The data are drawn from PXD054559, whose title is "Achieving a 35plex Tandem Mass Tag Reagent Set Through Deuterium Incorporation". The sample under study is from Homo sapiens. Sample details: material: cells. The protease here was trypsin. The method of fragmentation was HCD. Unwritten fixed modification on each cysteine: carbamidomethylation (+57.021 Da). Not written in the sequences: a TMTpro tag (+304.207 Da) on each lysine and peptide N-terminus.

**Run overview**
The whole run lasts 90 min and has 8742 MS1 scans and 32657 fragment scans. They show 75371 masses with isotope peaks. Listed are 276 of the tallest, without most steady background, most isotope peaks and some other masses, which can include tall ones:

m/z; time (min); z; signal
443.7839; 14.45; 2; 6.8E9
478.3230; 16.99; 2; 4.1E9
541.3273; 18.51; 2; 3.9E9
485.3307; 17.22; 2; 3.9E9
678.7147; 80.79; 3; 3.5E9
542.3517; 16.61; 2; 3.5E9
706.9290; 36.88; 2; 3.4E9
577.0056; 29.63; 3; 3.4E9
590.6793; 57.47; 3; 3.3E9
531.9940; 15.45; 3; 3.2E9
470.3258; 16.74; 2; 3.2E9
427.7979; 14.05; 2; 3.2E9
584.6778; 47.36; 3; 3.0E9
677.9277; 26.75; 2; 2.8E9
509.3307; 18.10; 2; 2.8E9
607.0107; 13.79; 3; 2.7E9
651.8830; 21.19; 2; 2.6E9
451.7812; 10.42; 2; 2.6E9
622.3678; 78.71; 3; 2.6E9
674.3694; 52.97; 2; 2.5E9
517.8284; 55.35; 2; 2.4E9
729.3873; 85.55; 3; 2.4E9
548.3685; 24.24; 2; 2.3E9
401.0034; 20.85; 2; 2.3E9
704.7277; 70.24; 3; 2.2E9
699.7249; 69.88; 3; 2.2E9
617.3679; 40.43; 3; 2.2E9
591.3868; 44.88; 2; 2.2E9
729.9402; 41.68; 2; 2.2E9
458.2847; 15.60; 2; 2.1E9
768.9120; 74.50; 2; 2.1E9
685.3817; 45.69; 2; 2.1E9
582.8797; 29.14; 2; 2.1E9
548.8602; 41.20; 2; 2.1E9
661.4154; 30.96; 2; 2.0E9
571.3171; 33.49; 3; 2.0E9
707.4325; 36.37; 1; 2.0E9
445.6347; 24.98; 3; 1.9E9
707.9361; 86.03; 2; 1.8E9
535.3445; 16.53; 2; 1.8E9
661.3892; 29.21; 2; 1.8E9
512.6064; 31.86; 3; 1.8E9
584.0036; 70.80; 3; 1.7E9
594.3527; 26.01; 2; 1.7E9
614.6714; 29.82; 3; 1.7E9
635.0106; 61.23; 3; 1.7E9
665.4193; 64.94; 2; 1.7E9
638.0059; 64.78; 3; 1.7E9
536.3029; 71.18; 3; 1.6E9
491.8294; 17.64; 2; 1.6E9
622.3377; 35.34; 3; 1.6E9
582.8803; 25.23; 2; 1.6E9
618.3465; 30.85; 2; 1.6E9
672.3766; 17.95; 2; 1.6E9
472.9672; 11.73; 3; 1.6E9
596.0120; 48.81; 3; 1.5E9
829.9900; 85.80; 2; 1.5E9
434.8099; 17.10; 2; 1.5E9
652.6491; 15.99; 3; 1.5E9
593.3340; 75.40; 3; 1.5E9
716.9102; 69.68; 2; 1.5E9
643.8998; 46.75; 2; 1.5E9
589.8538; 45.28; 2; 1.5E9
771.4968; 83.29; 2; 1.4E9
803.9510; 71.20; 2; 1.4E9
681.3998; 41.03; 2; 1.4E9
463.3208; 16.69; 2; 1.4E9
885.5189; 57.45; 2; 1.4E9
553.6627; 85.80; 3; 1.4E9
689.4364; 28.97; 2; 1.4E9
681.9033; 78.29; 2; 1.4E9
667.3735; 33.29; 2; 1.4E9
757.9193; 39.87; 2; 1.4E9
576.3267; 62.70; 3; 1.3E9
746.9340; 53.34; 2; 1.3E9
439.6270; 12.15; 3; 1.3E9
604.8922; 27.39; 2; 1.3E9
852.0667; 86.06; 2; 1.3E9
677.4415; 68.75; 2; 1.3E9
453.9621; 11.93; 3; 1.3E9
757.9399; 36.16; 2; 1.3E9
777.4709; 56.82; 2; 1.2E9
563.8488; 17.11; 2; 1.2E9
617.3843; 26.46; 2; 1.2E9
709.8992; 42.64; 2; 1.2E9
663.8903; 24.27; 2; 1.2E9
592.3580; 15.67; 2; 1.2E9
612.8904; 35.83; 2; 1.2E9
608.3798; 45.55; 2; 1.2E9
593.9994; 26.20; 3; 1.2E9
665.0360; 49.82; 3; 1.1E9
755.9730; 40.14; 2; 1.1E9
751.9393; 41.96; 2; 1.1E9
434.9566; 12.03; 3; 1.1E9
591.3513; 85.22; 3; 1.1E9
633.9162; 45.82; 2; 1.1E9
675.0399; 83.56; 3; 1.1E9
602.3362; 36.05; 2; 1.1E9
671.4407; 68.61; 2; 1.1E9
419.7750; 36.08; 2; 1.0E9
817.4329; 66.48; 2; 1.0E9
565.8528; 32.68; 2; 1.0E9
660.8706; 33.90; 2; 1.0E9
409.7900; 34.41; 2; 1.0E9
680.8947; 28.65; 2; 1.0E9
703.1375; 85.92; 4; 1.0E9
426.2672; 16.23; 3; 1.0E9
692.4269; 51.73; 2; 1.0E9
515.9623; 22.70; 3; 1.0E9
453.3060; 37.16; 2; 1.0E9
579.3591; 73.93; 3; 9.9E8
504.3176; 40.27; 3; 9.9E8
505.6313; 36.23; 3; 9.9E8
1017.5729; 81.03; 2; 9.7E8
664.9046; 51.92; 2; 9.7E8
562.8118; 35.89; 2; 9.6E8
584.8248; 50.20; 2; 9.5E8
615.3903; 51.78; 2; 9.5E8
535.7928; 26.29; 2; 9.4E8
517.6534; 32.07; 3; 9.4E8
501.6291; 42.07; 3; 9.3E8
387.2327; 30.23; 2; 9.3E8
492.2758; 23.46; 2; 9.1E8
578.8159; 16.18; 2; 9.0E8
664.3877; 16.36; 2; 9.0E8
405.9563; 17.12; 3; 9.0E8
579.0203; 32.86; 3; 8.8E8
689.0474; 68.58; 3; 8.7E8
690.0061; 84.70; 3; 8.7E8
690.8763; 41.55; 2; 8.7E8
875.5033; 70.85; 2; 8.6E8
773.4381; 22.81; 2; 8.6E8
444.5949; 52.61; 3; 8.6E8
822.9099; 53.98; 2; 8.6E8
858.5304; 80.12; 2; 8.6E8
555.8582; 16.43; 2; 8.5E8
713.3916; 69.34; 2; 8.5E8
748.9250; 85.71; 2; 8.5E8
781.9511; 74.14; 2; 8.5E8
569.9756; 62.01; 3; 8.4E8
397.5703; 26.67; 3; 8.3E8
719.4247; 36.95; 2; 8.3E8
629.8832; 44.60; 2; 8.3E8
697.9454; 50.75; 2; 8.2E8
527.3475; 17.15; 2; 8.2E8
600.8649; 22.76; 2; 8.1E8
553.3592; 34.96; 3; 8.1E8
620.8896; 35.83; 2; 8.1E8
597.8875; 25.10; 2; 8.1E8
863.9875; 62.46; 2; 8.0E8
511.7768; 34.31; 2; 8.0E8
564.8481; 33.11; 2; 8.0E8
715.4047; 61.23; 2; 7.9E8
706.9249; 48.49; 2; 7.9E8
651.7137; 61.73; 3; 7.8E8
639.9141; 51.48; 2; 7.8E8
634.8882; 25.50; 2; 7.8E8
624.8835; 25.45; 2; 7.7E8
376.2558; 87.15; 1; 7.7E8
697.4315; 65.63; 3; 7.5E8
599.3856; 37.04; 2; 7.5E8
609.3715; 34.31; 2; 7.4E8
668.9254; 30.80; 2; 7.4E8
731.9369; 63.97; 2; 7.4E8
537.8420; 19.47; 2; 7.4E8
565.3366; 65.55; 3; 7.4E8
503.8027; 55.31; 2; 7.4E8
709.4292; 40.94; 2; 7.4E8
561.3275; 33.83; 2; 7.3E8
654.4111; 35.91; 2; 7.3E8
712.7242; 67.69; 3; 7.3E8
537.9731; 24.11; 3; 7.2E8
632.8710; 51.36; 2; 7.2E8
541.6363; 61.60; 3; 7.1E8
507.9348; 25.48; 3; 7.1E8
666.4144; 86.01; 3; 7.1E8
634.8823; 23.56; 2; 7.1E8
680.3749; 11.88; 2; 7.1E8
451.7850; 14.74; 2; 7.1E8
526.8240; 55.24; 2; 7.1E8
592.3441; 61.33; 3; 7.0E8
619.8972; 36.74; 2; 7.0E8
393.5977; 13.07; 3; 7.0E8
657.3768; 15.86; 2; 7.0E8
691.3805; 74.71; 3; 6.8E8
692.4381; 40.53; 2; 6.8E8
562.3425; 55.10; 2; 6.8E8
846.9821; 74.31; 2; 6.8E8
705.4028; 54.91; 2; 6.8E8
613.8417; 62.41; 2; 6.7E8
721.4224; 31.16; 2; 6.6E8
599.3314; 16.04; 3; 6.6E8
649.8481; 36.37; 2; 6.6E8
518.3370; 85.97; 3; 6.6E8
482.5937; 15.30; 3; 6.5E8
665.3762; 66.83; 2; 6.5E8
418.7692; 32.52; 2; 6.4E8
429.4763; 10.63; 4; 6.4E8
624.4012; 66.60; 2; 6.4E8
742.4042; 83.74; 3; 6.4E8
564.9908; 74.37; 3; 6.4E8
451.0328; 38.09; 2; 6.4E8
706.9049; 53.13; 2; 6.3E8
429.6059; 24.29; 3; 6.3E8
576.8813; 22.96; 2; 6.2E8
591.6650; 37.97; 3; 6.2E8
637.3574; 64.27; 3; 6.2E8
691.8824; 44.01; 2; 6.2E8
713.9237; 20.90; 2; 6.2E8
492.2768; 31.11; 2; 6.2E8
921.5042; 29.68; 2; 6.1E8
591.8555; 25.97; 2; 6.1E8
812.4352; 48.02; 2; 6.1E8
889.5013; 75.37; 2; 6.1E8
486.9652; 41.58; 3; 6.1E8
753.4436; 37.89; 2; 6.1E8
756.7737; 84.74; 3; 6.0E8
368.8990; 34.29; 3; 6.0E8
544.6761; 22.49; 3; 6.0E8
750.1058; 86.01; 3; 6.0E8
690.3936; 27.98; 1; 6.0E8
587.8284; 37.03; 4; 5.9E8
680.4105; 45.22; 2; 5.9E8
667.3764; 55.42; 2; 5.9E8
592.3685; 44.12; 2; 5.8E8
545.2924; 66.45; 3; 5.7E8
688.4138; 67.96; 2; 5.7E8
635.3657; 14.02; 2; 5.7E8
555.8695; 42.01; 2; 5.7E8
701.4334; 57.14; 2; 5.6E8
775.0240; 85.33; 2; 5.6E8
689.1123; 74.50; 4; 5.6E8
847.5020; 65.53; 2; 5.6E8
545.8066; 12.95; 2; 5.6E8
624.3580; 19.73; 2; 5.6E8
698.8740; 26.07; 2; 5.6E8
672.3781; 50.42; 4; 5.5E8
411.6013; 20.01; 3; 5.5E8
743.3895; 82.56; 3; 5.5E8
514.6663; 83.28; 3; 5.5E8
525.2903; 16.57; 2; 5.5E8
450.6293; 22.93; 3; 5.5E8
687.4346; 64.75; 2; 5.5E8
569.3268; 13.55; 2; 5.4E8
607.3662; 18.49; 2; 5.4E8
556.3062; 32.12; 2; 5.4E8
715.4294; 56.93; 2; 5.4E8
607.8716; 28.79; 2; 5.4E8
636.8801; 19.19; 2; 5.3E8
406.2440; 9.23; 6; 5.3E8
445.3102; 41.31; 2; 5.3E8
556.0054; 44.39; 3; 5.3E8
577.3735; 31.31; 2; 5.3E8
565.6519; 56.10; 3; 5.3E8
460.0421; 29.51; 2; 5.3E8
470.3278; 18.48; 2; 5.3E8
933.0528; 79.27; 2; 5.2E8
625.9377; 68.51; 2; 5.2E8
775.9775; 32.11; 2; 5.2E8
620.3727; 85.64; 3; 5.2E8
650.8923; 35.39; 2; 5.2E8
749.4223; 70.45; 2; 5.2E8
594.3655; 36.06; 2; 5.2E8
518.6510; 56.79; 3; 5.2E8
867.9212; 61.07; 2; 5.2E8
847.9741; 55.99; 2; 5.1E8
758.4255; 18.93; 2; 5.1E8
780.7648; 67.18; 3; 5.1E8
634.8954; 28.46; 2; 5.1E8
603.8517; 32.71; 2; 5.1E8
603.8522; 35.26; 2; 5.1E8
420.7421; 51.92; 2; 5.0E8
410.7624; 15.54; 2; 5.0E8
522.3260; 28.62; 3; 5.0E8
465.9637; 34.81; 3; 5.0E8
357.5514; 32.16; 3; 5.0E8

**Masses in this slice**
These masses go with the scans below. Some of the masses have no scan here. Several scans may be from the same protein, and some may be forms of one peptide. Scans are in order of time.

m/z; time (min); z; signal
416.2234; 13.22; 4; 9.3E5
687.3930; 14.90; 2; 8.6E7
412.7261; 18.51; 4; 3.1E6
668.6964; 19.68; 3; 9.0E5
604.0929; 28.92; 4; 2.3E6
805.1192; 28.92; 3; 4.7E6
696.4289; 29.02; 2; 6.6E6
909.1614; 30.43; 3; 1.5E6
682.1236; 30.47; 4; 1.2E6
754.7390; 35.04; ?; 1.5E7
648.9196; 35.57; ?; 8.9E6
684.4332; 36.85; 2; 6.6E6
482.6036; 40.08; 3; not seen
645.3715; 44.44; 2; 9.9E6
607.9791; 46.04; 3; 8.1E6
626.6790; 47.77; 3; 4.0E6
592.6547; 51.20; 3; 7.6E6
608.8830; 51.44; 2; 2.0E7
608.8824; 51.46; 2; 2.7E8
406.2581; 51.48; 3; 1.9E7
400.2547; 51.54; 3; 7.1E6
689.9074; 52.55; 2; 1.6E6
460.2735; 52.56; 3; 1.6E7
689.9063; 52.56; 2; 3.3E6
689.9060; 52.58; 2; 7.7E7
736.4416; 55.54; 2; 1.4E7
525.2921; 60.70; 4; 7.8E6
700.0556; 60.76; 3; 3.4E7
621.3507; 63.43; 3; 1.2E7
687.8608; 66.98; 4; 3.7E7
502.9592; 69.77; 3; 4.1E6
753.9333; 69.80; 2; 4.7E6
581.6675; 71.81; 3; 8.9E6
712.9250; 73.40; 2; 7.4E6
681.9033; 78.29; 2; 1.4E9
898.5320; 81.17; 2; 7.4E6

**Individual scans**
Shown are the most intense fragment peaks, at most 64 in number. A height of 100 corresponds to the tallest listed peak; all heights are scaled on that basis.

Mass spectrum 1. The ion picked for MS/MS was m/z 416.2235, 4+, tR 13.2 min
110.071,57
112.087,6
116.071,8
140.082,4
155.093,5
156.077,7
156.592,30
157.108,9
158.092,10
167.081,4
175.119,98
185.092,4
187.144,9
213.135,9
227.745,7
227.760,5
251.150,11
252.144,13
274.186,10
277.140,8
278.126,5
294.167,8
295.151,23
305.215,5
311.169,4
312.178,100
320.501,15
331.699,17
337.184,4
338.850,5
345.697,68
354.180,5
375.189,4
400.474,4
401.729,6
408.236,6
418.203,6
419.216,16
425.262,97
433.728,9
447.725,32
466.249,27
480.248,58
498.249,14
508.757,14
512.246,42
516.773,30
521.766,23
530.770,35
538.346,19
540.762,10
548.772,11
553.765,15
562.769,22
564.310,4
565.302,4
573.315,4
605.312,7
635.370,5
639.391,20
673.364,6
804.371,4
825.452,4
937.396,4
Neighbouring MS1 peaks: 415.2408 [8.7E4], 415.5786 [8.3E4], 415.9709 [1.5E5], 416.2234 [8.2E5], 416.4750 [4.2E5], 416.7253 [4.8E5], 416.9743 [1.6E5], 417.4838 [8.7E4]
Call: RNDM(ox)GETLLHR, 99%
Matched peaks:
312.178: y2
175.119: y1
425.262: y3
345.697: b3^2
110.071: imm H
512.246: b6^2
447.725: b5^2
156.592: y2^2
295.151: y2-17
562.769: b7^2
639.391: y5
538.346: y4
419.216: b4^2
553.765: b7-18^2
251.150: internal-LH
158.092: y1-17
213.135: y3^2
157.108: y1-18
294.167: y2-18
112.087: imm R-17
673.364: b3-17
408.236: y3-17
305.215: whole tag
337.184: b3-17^2
825.452: y7

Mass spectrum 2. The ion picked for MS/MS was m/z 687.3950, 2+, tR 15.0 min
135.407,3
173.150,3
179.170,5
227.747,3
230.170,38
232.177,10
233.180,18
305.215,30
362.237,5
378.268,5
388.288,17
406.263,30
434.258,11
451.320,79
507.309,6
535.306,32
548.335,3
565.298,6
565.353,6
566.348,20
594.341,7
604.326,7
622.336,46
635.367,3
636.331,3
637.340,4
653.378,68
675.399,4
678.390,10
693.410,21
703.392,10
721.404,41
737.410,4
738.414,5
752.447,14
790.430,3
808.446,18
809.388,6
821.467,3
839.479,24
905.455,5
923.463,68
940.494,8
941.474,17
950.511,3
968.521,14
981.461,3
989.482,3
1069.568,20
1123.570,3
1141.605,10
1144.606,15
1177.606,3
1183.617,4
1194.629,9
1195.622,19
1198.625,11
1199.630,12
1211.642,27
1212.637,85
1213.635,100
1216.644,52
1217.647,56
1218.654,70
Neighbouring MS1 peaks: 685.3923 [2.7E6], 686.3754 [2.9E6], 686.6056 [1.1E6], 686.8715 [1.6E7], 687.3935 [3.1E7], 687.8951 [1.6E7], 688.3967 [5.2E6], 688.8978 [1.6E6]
Call: TESVSDK, 99%
Matched peaks:
451.320: y1
923.463: b6
653.378: y3
622.336: b3
721.404: b4
535.306: b2
406.263: b1
305.215: whole tag
839.479: y5
693.410: a4
566.348: y2
752.447: y4
968.521: y6
678.390: parent-18^2
703.392: b4-18
594.341: a3
604.326: b3-18
507.309: a2
378.268: a1
905.455: b6-18
950.511: y6-18
635.367: y3-18
548.335: y2-18
821.467: y5-18
790.430: b5-18

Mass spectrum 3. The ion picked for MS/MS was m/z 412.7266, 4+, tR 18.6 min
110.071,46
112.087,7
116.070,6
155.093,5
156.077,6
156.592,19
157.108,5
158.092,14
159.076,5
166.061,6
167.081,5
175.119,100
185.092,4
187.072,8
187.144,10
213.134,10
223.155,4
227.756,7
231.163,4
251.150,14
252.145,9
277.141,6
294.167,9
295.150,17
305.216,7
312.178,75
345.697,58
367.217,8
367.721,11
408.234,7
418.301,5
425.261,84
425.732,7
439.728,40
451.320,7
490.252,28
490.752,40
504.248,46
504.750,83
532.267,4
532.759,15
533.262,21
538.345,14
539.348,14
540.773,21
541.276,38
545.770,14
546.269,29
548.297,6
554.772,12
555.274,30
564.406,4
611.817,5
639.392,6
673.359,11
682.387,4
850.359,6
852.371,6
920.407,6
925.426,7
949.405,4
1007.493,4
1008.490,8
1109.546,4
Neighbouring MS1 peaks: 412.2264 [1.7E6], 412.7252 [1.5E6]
Call: RNDMGETLLHR isolated at M+2, 99%
Matched peaks:
175.119: y1
425.261: y3
504.750: b6^2 isotope
312.178: y2
345.697: b3^2
110.071: imm H
504.248: b6^2
439.728: b5^2
555.274: b7^2 isotope
546.269: b7-18^2 isotope
156.592: y2^2
295.150: y2-17
251.150: internal-LH
158.092: y1-17
539.348: y4 isotope
538.345: y4
545.770: b7-18^2
554.772: b7^2
673.359: b3-17
213.134: y3^2
294.167: y2-18
187.072: internal-GE
1008.490: b6 isotope
408.234: y3-17
305.216: whole tag
112.087: imm R-17
639.392: y5
159.076: internal-GE-28
157.108: y1-18
231.163: b1^2
223.155: internal-LH-28
1007.493: b6

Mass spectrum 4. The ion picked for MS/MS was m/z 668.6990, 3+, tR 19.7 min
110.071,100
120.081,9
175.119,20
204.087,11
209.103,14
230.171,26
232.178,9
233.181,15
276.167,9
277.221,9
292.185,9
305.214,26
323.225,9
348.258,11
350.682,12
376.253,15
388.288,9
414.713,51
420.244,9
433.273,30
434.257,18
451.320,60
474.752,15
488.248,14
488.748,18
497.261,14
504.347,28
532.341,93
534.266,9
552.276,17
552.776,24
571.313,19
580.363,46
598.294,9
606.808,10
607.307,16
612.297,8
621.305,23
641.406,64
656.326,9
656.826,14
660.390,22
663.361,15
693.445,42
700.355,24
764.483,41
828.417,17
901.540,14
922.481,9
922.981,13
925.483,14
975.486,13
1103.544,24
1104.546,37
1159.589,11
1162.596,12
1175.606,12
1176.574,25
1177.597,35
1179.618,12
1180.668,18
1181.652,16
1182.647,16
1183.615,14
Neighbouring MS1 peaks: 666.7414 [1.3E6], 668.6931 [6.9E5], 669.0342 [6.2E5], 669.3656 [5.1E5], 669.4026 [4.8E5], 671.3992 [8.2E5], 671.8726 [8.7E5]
Call: EHEQFQHAIEK, 99%
Matched peaks:
110.071: imm H
451.320: y1
414.713: b4^2
580.363: y2
693.445: y3
764.483: y4
305.214: whole tag
700.355: b3
1103.544: b6
552.776: b6^2 isotope
571.313: b2
434.257: b1
552.276: b6^2
828.417: b4
901.540: y5
488.248: b5^2
656.826: b8^2 isotope
975.486: b5
350.682: b3^2
656.326: b8^2
120.081: imm F
612.297: b7-17^2

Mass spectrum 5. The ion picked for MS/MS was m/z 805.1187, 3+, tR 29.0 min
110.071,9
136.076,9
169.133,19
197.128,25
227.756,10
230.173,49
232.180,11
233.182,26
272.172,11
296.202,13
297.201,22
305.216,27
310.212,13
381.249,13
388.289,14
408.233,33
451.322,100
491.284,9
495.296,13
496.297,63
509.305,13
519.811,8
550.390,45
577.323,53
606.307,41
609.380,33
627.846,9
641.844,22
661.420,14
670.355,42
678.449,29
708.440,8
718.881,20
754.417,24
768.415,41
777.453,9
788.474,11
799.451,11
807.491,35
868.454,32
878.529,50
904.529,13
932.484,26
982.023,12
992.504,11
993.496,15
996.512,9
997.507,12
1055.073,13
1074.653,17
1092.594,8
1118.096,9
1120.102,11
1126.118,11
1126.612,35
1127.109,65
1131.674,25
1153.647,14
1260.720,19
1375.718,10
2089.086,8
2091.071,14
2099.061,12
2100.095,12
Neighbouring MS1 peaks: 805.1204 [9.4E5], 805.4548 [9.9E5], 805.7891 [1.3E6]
Call: GEDKDEGPVAEQVK, 99%
Matched peaks:
451.322: y1
577.323: b5^2
878.529: y5
550.390: y2
670.355: b7^2
768.415: b9^2
606.307: b3
807.491: y4
868.454: b11^2
678.449: y3
305.216: whole tag
932.484: b12^2
1131.674: y8
197.128: internal-PV
641.844: b6^2
718.881: b8^2
169.133: internal-PV-28
1260.720: y9
1074.653: y7
1153.647: b5
661.420: y3-17
904.529: y11^2
982.023: b13^2
799.451: parent-17^3
491.284: b2
519.811: b4^2

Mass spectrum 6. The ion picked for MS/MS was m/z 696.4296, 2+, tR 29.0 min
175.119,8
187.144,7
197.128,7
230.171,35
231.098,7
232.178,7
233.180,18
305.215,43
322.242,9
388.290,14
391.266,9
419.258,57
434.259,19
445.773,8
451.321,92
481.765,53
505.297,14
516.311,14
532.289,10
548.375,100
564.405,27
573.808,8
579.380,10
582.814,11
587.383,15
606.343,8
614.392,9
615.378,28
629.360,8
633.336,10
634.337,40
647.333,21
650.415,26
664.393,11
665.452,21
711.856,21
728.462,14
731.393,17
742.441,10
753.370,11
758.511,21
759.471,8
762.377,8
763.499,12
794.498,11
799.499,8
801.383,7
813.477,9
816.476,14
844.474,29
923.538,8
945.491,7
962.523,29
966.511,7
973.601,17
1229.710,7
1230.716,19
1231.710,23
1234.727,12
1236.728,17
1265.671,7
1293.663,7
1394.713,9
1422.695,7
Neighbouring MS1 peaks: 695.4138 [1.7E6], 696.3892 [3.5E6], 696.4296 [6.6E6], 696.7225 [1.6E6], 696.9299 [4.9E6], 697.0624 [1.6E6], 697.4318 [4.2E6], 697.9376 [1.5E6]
Call: EAEPIPK, 90%
Matched peaks:
548.375: y2
451.321: y1
305.215: whole tag
634.337: b3
844.474: b5
758.511: y4
434.259: b1
731.393: b4
816.476: a5
505.297: b2
606.343: a3

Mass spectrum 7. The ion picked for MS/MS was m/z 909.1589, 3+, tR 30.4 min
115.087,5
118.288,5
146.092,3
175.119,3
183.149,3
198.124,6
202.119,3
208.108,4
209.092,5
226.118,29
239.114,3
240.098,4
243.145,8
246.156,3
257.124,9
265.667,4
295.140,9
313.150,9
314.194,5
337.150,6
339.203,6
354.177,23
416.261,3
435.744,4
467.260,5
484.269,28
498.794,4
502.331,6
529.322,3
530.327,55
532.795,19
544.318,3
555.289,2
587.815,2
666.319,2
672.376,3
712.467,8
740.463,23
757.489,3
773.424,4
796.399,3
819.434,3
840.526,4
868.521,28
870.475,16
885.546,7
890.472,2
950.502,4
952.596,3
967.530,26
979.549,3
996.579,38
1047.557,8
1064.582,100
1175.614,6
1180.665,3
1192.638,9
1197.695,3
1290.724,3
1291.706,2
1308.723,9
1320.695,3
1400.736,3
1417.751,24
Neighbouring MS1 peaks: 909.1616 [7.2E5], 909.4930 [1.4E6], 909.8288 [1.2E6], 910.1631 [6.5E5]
Call: PQPLQQPSQPQQPPPTQQAVAR, 99%
Matched peaks:
1064.582: y10
530.327: b2
996.579: b6
226.118: internal-QP
484.269: y9^2
868.521: b5
967.530: y9
1417.751: y13
354.177: internal-QQP
740.463: b4
532.795: y10^2
870.475: y8
1308.723: b9
313.150: internal-QPS
1192.638: y11
257.124: internal-QQ
295.140: internal-QPS-18
1047.557: y10-17
712.467: a4
339.203: internal-QPL
502.331: a2
1175.614: y11-17
198.124: internal-QP-28
467.260: internal-QPLQ
435.744: y8^2
840.526: a5
950.502: y9-17
773.424: y7
672.376: y6
1180.665: b8
544.318: y5
175.119: y1
1290.724: b9-18
246.156: y2
416.261: y4
1320.695: y12
979.549: b6-17
1400.736: y13-17
1291.706: b9-17
666.319: internal-PSQPQQ
587.815: y11-18^2

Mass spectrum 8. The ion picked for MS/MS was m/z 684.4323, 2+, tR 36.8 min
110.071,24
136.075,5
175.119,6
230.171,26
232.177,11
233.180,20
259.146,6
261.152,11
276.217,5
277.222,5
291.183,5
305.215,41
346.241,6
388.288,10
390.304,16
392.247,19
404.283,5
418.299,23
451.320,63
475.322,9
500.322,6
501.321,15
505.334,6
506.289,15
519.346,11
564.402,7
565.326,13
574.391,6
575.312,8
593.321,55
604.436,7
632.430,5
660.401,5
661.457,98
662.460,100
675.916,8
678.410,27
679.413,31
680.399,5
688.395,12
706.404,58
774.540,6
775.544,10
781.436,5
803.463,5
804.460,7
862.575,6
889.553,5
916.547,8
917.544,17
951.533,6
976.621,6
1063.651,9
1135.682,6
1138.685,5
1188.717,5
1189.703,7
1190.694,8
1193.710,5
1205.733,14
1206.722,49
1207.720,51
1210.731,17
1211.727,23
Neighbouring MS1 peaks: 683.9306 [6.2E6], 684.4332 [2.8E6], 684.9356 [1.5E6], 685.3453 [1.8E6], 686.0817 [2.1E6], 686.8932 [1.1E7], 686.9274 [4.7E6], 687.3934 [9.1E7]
Call: SNSLPIK isolated at M+1, 99%
Matched peaks:
662.460: y3 isotope
661.457: y3
451.320: y1
706.404: b4
593.321: b3
305.215: whole tag
679.413: a4 isotope
678.410: a4
392.247: b1
917.544: b6 isotope
506.289: b2
565.326: a3
688.395: b4-18
775.544: y4 isotope
575.312: b3-18
916.547: b6
804.460: b5 isotope
564.402: y2
774.540: y4
803.463: b5

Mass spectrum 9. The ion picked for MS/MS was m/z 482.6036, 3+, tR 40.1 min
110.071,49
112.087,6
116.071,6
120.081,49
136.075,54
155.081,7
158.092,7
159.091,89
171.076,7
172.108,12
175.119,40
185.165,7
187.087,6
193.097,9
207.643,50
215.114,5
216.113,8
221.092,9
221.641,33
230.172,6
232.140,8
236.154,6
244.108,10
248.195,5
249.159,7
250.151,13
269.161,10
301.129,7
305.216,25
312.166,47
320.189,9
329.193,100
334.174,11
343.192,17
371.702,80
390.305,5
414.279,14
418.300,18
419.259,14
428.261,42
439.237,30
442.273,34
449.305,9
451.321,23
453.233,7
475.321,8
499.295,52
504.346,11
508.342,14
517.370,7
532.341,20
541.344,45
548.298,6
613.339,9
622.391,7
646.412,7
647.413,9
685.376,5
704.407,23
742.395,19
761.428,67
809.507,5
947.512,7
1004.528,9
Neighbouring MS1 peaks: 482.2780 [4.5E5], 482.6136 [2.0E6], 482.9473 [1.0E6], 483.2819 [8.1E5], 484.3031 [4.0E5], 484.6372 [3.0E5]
Call: HGWGYLVPGR, 99%
Matched peaks:
329.193: y3
159.091: imm W
371.702: b4^2
761.428: y7
136.075: imm Y
499.295: b2
110.071: imm H
312.166: y3-17
541.344: y5
428.261: y4
175.119: y1
442.273: b1
221.641: b1^2
305.216: whole tag
704.407: y6
742.395: b4
343.192: b3^2
414.279: a1
250.151: b2^2
334.174: internal-GYL
244.108: internal-GW
221.092: internal-GY
193.097: internal-GY-28
1004.528: y9
232.140: y2
216.113: internal-GW-28
158.092: y1-17
155.081: internal-PG
301.129: internal-GWG
947.512: y8
453.233: b5^2
112.087: imm R-17
215.114: y2-17
685.376: b3

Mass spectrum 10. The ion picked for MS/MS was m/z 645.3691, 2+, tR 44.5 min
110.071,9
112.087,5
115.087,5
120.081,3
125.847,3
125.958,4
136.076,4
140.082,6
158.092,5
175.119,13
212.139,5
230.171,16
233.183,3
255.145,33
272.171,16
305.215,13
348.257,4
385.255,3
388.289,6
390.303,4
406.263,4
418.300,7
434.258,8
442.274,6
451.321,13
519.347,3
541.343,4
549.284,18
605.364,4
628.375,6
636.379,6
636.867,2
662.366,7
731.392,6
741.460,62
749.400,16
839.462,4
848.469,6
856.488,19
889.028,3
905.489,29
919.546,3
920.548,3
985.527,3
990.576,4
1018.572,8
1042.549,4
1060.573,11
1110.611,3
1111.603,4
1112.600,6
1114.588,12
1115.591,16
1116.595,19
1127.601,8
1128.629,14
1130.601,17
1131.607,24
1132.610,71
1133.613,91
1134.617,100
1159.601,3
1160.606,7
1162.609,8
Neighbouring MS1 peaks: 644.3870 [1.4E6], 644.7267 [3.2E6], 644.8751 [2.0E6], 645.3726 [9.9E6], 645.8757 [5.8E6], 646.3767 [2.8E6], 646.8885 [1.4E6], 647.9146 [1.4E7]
Call: EDLSVGLPR, 90%
Matched peaks:
741.460: y7
255.145: y2-17
905.489: b6
856.488: y8
549.284: b2
749.400: b4
272.171: y2
305.215: whole tag
175.119: y1
434.258: b1
1018.572: b7
662.366: b3
442.274: y4
628.375: y6
731.392: b4-18
848.469: b5
112.087: imm R-17
158.092: y1-17
541.343: y5
839.462: y8-17
406.263: a1
990.576: a7
385.255: y3

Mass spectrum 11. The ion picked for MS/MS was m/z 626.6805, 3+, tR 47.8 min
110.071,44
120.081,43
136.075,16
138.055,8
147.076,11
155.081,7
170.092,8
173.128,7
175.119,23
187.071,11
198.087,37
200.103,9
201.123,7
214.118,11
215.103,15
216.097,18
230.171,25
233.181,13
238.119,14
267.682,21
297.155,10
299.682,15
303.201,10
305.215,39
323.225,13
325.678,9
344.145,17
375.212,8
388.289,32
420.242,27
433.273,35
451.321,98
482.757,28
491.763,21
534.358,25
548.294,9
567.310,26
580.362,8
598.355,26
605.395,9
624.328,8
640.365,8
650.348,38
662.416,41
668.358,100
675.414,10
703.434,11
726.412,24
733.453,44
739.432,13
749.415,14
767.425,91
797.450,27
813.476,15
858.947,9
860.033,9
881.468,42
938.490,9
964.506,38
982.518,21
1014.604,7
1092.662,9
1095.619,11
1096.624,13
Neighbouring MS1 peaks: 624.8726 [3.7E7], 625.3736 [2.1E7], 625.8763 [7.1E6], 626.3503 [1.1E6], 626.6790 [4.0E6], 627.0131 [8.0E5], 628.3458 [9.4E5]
Call: DFTVNTVAGAM(ox)K, 99%
Matched peaks:
668.358: b3
451.321: y1
767.425: b4
733.453: y5-64
120.081: imm F
881.468: b5
662.416: y4-64
305.215: whole tag
650.348: b3-18
964.506: b6-18
198.087: internal-NT-18
420.242: b1
797.450: y5
598.355: y2
567.310: b2
534.358: y2-64
726.412: y4
982.518: b6
267.682: y2-64^2
216.097: internal-NT
299.682: y2^2
749.415: b4-18
739.432: a4
214.118: internal-VN
200.103: internal-AGA
605.395: y3-64
640.365: a3
201.123: internal-TV
173.128: internal-TV-28

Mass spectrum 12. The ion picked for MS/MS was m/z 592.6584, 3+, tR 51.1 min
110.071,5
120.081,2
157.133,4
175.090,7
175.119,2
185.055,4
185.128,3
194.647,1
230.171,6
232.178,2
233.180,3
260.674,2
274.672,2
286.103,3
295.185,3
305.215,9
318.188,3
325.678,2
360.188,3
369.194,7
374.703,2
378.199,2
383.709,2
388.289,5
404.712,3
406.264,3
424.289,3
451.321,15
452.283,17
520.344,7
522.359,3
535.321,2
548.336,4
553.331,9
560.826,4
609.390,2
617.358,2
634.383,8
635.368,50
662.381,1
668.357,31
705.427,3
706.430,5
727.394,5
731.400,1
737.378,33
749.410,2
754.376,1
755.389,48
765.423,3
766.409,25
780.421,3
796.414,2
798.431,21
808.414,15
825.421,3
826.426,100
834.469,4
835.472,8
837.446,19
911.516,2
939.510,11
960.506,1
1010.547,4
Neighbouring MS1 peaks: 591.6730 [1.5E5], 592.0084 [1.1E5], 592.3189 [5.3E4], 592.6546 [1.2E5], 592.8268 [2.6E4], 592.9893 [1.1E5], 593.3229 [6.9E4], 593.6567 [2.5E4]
Call: FTDSAIAMN(-nh3)SK, 40%
Matched peaks:
826.426: b5
635.368: y3
755.389: b4
737.378: b4-18
668.357: b3
766.409: y4
798.431: a5
837.446: y5
452.283: b1
808.414: b5-18
451.321: y1
939.510: b6
305.215: whole tag
553.331: b2
520.344: y2-18
727.394: a4
157.133: internal-AI-28
1010.547: b7
185.055: internal-N(-nh3)S
318.188: y3^2
185.128: internal-AI
424.289: a1
260.674: y2-18^2
911.516: a6
617.358: y3-18
120.081: imm F
383.709: y4^2
535.321: b2-18
374.703: y4-18^2

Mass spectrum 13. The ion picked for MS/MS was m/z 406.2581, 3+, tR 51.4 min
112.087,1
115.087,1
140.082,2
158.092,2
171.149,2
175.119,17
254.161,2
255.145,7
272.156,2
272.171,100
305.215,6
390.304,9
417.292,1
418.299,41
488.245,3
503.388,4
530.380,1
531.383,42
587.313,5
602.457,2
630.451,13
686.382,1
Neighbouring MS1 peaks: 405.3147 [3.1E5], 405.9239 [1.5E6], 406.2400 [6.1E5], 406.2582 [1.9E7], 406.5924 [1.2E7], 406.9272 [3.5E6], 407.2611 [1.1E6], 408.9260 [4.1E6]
Call: LLVVTDPR, 99%
Matched peaks:
272.171: y2
531.383: b2
418.299: b1
175.119: y1
630.451: b3
390.304: a1
255.145: y2-17
305.215: whole tag
587.313: y5
503.388: a2
488.245: y4
602.457: a3
254.161: y2-18
158.092: y1-17
686.382: y6
112.087: imm R-17

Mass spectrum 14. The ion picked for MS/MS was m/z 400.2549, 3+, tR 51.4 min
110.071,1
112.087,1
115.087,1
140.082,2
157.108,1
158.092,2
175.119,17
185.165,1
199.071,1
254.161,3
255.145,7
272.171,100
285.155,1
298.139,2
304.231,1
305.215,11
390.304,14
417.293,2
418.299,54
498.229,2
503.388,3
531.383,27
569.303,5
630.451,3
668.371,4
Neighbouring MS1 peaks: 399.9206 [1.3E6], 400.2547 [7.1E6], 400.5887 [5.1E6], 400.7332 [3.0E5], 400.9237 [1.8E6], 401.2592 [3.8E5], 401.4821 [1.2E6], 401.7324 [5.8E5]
Compared with scan 13, the neutral mass is about 18.01 Da lighter. The peaks in common include that scan's b1, b2, b3, y1 and y2. Moved by the same mass: that scan's y5 to 569.303, y6 to 668.371.
Call: LLVVT(-h2o)DPR, 65%; else LLVVTD(-h2o)PR, 25%
Same sequence; the site is what is uncertain.
Matched peaks, taking the likeliest candidate:
272.171: y2
418.299: b1
531.383: b2
175.119: y1
390.304: a1
305.215: whole tag
255.145: y2-17
569.303: y5
668.371: y6
503.388: a2
254.161: y2-18
630.451: b3
158.092: y1-17
298.139: internal-VT(-h2o)D
112.087: imm R-17
285.155: y5^2
157.108: y1-18
199.071: internal-T(-h2o)D

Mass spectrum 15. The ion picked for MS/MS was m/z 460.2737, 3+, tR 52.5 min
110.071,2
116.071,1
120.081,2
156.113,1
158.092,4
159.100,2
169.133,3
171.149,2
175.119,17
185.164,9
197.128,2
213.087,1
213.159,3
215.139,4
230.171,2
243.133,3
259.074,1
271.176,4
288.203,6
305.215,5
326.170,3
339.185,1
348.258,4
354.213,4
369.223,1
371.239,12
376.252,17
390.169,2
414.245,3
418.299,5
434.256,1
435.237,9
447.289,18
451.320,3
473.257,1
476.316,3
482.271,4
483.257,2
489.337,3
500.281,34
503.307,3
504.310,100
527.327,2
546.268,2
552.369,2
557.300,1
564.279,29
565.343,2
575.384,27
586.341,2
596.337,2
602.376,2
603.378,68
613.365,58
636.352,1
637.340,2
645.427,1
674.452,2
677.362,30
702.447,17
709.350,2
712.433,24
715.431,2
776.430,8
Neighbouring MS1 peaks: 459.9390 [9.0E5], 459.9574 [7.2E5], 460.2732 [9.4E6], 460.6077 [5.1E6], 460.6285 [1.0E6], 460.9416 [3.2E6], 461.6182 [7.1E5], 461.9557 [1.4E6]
Call: AAGVVLEM(ox)IR, 99%
Matched peaks:
504.310: b3
603.378: b4
613.365: y5-64
500.281: y4-64
677.362: y5
564.279: y4
575.384: a4
712.433: y6-64
447.289: b2
175.119: y1
702.447: b5
376.252: b1
371.239: y3-64
185.164: internal-VL-28
435.237: y3
776.430: y6
288.203: y2
305.215: whole tag
271.176: y2-17
215.139: internal-LE-28
348.258: a1
158.092: y1-17
243.133: internal-LE
213.159: internal-VL
476.316: a3
546.268: y4-18
674.452: a5
390.169: internal-LEM(ox)
339.185: y5^2

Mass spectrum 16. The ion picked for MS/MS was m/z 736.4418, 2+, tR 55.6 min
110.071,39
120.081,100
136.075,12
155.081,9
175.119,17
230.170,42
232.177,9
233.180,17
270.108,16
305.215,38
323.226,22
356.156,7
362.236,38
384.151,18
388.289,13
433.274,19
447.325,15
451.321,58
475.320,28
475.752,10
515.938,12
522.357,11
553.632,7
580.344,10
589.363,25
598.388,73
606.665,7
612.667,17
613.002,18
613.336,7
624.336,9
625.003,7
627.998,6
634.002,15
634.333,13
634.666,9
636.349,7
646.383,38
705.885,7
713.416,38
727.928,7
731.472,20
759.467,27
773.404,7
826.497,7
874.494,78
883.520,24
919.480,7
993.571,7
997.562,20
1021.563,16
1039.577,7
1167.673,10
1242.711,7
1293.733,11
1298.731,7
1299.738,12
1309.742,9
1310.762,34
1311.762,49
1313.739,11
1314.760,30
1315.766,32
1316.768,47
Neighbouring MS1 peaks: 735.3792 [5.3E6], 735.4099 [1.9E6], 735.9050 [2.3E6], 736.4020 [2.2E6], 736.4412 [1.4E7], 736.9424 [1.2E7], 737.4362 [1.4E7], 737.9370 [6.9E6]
Call: GINGIDFK, 99%
Matched peaks:
120.081: imm F
874.494: b6
598.388: y2
451.321: y1
362.236: b1
646.383: b4
713.416: y3
305.215: whole tag
475.320: b2
759.467: b5
589.363: b3
883.520: y5
997.562: y6
731.472: a5
1021.563: b7
447.325: a2
727.928: parent-17^2
993.571: a7
826.497: y4

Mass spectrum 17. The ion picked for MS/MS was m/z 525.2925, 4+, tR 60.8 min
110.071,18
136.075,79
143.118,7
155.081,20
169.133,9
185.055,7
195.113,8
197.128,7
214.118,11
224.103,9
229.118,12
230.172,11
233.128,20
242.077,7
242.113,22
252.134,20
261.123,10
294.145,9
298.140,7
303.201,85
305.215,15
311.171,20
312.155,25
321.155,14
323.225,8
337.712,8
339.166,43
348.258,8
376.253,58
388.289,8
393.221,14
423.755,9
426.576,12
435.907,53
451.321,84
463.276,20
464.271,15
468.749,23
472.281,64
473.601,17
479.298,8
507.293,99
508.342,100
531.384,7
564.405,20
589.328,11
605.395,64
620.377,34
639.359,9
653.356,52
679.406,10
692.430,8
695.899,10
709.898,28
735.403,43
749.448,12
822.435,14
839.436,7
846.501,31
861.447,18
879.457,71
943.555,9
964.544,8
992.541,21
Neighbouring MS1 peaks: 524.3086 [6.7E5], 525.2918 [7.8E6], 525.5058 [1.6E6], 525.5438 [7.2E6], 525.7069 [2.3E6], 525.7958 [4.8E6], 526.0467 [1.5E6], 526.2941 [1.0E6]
Call: AMLDSGIYPPGSPGK, 99%
Matched peaks:
508.342: y2
507.293: b2
303.201: y3^2
451.321: y1
136.075: imm Y
879.457: b6
472.281: y7^2
605.395: y3
376.253: b1
339.166: internal-PPGS
735.403: b4
620.377: b3
846.501: y6
242.113: internal-PGS
992.541: b7
463.276: y7-18^2
252.134: internal-PPG
233.128: internal-YP-28
155.081: internal-PG
861.447: b6-18
305.215: whole tag
822.435: b5
749.448: y5
229.118: internal-LD
261.123: internal-YP
423.755: y6^2
943.555: y7
224.103: internal-PGS-18
964.544: a7
692.430: y4
348.258: a1
195.113: internal-PP
479.298: a2
337.712: y4-18^2

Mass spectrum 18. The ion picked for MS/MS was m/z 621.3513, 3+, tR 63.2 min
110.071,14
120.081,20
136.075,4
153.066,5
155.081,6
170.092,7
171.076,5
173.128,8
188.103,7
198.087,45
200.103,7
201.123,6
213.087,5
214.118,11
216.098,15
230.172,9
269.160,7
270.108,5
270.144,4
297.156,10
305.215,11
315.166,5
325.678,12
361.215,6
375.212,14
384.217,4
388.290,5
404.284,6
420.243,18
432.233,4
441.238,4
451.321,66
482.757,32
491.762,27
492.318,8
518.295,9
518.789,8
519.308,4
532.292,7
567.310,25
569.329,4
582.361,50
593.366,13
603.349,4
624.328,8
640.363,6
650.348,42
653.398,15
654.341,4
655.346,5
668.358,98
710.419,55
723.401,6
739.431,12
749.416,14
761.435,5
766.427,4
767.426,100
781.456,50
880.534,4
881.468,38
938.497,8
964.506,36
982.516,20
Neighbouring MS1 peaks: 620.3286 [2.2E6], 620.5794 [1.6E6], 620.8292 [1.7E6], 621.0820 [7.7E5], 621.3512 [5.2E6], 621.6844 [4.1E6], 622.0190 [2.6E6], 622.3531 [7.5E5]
Against scan 11, this peptide measures about 15.99 Da lighter. The peaks in common include that scan's b1, b2, b3, b4, b5, b6 and y1. Moved by the same mass: that scan's y2 to 582.361, y4 to 710.419, y5 to 781.456.
Call: DFTVNTVAGAMK, 99%
Matched peaks:
767.426: b4
668.358: b3
451.321: y1
710.419: y4
781.456: y5
582.361: y2
198.087: internal-NT-18
650.348: b3-18
881.468: b5
964.506: b6-18
567.310: b2
982.516: b6
120.081: imm F
420.243: b1
653.398: y3
216.098: internal-NT
749.416: b4-18
739.431: a4
305.215: whole tag
214.118: internal-VN
297.156: internal-TVN-18
173.128: internal-TV-28
188.103: internal-NT-28
200.103: internal-AGA
640.363: a3
201.123: internal-TV
315.166: internal-TVN

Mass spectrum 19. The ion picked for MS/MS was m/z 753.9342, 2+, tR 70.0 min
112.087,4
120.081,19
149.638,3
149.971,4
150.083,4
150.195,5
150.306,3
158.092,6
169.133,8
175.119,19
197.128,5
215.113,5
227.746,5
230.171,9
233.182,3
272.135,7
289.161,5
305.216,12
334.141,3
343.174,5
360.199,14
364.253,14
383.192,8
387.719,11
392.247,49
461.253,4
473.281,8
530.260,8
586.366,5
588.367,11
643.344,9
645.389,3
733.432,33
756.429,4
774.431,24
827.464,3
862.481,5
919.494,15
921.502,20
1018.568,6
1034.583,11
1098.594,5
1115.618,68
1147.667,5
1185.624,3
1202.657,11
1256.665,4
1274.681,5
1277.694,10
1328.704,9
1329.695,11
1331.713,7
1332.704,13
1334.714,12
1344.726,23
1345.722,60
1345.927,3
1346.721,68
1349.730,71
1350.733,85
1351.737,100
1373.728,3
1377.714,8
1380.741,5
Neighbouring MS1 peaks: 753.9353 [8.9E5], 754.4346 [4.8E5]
Call: SPVGEFLLAGGR, 99%
Matched peaks:
1115.618: y11
392.247: b1
733.432: y7
774.431: b5
921.502: b6
175.119: y1
120.081: imm F
919.494: y9
364.253: a1
360.199: y4
305.216: whole tag
1034.583: b7
588.367: b3
643.344: internal-PVGEFL
383.192: internal-PVGE
473.281: y5
530.260: internal-PVGEF
272.135: y3-17
158.092: y1-17
1018.568: y10
586.366: y6
343.174: y4-17
862.481: y8
1098.594: y11-17
1147.667: b8
289.161: y3
215.113: y2-17
756.429: b5-18
112.087: imm R-17
645.389: b4
334.141: internal-GEF

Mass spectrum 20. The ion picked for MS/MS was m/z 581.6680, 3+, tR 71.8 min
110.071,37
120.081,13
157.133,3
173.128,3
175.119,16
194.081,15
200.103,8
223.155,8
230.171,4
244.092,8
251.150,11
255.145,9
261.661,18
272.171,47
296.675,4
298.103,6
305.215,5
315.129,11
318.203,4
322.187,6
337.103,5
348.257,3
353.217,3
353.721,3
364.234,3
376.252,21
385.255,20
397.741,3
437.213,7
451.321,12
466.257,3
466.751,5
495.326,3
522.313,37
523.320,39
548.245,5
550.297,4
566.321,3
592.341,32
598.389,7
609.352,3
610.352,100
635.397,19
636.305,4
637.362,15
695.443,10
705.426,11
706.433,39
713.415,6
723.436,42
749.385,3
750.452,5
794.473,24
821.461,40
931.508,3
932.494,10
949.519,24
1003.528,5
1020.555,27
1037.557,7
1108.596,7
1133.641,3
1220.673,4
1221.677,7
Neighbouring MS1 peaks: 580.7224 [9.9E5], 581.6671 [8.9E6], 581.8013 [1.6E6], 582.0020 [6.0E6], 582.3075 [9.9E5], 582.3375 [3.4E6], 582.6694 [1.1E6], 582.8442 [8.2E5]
Call: AFSIAQDALHIPR, 99%
Matched peaks:
610.352: b3
272.171: y2
723.436: b4
821.461: y7
523.320: b2
706.433: y6
110.071: imm H
522.313: y4
592.341: b3-18
1020.555: y9
794.473: b5
949.519: y8
376.252: b1
385.255: y3
635.397: y5
261.661: y4^2
175.119: y1
120.081: imm F
315.129: internal-AQD
705.426: b4-18
251.150: internal-LH
695.443: a4
932.494: y8-17
255.145: y2-17
244.092: internal-QD
223.155: internal-LH-28
200.103: internal-AQ
437.213: internal-DALH
1221.677: b9
1037.557: b7
1108.596: b8
322.187: internal-ALH
1003.528: y9-17
466.751: y8-17^2
305.215: whole tag
1220.673: y11
318.203: y5^2
353.721: y6^2
466.257: y8-18^2
364.234: internal-LHI
348.257: a1
495.326: a2
931.508: y8-18
1133.641: y10

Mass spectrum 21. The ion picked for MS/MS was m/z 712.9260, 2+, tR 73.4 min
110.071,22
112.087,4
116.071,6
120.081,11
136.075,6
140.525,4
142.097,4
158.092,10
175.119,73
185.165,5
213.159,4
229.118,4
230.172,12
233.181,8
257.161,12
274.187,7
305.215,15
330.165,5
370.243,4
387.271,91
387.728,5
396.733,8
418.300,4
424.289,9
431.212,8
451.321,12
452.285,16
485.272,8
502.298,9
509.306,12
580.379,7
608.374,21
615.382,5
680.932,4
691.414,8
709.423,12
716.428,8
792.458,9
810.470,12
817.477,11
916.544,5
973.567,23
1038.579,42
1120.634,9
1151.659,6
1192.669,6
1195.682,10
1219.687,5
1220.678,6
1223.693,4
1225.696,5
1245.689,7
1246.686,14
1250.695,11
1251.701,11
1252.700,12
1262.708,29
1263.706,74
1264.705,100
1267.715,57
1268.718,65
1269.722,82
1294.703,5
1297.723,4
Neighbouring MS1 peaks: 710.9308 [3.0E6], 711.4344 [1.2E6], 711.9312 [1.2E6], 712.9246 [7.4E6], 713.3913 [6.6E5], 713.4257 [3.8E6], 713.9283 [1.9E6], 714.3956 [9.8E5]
Call: FRTTIDVIR, 70%
Matched peaks:
387.271: y3
175.119: y1
1038.579: b6
973.567: y8
608.374: b2
452.285: b1
305.215: whole tag
709.423: b3
810.470: b4
817.477: y7
120.081: imm F
158.092: y1-17
792.458: b4-18
424.289: a1
1120.634: b7-17
502.298: y4
716.428: y6
485.272: y4-17
431.212: internal-TTID
396.733: b4-18^2
691.414: b3-18
580.379: a2
615.382: y5
330.165: internal-TID
112.087: imm R-17
370.243: y3-17

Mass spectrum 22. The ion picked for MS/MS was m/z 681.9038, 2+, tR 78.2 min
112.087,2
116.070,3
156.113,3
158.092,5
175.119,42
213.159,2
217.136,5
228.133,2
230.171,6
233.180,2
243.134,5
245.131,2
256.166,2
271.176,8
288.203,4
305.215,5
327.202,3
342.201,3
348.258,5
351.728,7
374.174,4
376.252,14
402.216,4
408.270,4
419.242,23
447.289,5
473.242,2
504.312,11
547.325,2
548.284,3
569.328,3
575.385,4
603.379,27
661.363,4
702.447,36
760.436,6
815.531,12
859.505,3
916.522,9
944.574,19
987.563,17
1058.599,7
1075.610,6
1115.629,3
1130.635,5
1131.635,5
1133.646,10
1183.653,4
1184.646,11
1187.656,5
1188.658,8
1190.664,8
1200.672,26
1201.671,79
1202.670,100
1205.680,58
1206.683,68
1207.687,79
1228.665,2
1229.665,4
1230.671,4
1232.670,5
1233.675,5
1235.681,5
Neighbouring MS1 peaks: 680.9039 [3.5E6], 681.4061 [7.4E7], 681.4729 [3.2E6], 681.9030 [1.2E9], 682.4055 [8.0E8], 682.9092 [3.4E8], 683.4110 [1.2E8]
Compared with scan 15, the neutral mass is about 16.01 Da lighter. Recurring here: scan 15's b1, b2, b3, b4, b5, y1 and y2. Shifted by that mass: that scan's y3 to 419.242, y4 to 548.284, y5 to 661.363, y6 to 760.436.
Call: AAGVVLEMIR, 90%
Matched peaks:
175.119: y1
702.447: b5
603.379: b4
419.242: y3
944.574: b7
987.563: y9
376.252: b1
815.531: b6
504.312: b3
916.522: y8
271.176: y2-17
760.436: y6
1075.610: b8
447.289: b2
348.258: a1
158.092: y1-17
305.215: whole tag
575.385: a4
402.216: y3-17
661.363: y5
288.203: y2
374.174: internal-LEM
548.284: y4
327.202: internal-AGVV
342.201: internal-VLE
859.505: y7
112.087: imm R-17
473.242: internal-VLEM
228.133: internal-AGV
256.166: internal-GVV

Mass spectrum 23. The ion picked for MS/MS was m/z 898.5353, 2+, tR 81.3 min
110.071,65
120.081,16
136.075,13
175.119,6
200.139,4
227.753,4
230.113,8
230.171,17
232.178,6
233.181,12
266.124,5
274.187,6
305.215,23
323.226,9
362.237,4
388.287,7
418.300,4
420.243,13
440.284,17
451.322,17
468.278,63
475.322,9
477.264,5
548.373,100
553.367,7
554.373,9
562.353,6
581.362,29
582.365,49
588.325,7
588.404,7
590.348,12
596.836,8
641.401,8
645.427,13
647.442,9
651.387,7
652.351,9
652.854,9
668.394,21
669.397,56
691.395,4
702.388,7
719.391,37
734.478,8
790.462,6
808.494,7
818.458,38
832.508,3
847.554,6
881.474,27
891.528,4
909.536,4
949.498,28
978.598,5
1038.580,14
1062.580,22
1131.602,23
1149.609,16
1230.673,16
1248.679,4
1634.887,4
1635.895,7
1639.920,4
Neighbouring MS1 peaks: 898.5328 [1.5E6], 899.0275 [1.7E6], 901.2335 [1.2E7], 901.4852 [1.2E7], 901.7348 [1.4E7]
Call: DGLEVMLSVPK, 90%
Matched peaks:
548.373: y2
818.458: b5
719.391: b4
949.498: b6
1131.602: b8-18
305.215: whole tag
1062.580: b7
451.322: y1
1149.609: b8
1230.673: b9-18
420.243: b1
590.348: b3
647.442: y3
734.478: y4
847.554: y5
790.462: a5
562.353: a3
477.264: b2
978.598: y6
1248.679: b9
691.395: a4

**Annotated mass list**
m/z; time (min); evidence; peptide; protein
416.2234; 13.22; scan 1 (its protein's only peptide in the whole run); RNDM(ox)GETLLHR; TONSL (rests on one peptide)
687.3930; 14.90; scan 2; TESVSDK; ATXN2L
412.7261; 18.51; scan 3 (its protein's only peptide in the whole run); RNDMGETLLHR isolated at M+2; TONSL (rests on one peptide)
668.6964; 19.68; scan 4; EHEQFQHAIEK; TRIO
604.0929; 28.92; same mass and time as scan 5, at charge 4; GEDKDEGPVAEQVK; ATXN2L
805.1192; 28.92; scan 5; GEDKDEGPVAEQVK; ATXN2L
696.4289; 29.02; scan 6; EAEPIPK; TRIO
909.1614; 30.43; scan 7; PQPLQQPSQPQQPPPTQQAVAR; ATXN2L
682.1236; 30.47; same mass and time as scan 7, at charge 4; PQPLQQPSQPQQPPPTQQAVAR; ATXN2L
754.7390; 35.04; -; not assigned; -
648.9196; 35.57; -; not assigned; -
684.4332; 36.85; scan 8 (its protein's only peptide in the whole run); SNSLPIK isolated at M+1; CLMN (rests on one peptide)
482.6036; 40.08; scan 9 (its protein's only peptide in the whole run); HGWGYLVPGR; POLG (rests on one peptide)
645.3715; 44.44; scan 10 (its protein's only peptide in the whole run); EDLSVGLPR; FOXF2 (rests on one peptide)
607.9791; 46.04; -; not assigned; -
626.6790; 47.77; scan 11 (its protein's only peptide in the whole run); DFTVNTVAGAM(ox)K; ARHGAP35 (rests on one peptide)
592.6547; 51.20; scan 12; FTDSAIAMN(-nh3)SK (only a guess); ATXN2L, if the peptide is right
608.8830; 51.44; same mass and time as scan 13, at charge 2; LLVVTDPR; RPSA2 (or a close relative)
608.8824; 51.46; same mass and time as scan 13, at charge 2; LLVVTDPR; RPSA2 (or a close relative)
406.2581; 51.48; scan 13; LLVVTDPR; RPSA2 (or a close relative)
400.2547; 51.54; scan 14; LLVVT(-h2o)DPR (site uncertain); RPSA2 (or a close relative)
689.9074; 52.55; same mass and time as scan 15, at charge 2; AAGVVLEM(ox)IR; RUVBL2
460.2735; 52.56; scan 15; AAGVVLEM(ox)IR; RUVBL2
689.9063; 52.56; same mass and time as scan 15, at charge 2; AAGVVLEM(ox)IR; RUVBL2
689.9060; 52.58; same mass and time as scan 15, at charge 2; AAGVVLEM(ox)IR; RUVBL2
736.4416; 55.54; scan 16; GINGIDFK; CERT1
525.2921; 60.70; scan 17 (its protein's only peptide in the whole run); AMLDSGIYPPGSPGK; SNAPIN (rests on one peptide)
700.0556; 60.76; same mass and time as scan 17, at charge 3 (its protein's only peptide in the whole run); AMLDSGIYPPGSPGK; SNAPIN (rests on one peptide)
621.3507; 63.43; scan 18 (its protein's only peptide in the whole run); DFTVNTVAGAMK; ARHGAP35 (rests on one peptide)
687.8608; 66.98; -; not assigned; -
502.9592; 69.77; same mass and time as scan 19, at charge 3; SPVGEFLLAGGR; TSC2
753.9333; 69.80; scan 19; SPVGEFLLAGGR; TSC2
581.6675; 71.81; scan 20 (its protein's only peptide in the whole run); AFSIAQDALHIPR; CLMN (rests on one peptide)
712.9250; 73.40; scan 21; FRTTIDVIR (uncertain); -
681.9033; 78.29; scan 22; AAGVVLEMIR; RUVBL2
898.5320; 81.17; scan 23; DGLEVMLSVPK; TRIO (or a close relative)

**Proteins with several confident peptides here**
- Scans 2, 5 and 7: 3 peptides of Ataxin-2-like protein (ATXN2L, Q8WWM7). These scans cover residues 4-25, 600-606 and 642-655 of its 1075 residues. Scan 12 may belong here too.
- Scans 4, 6 and 23: 3 peptides of Triple functional domain protein (TRIO, O75962). These scans cover residues 949-959, 1452-1462 and 2405-2411 of its 3097 residues. 1 of the peptides could also come from a close relative.
- Scans 8 and 20: 2 peptides of Calmin (CLMN, Q96JQ2). These scans cover residues 250-262 and 417-423 of its 1002 residues.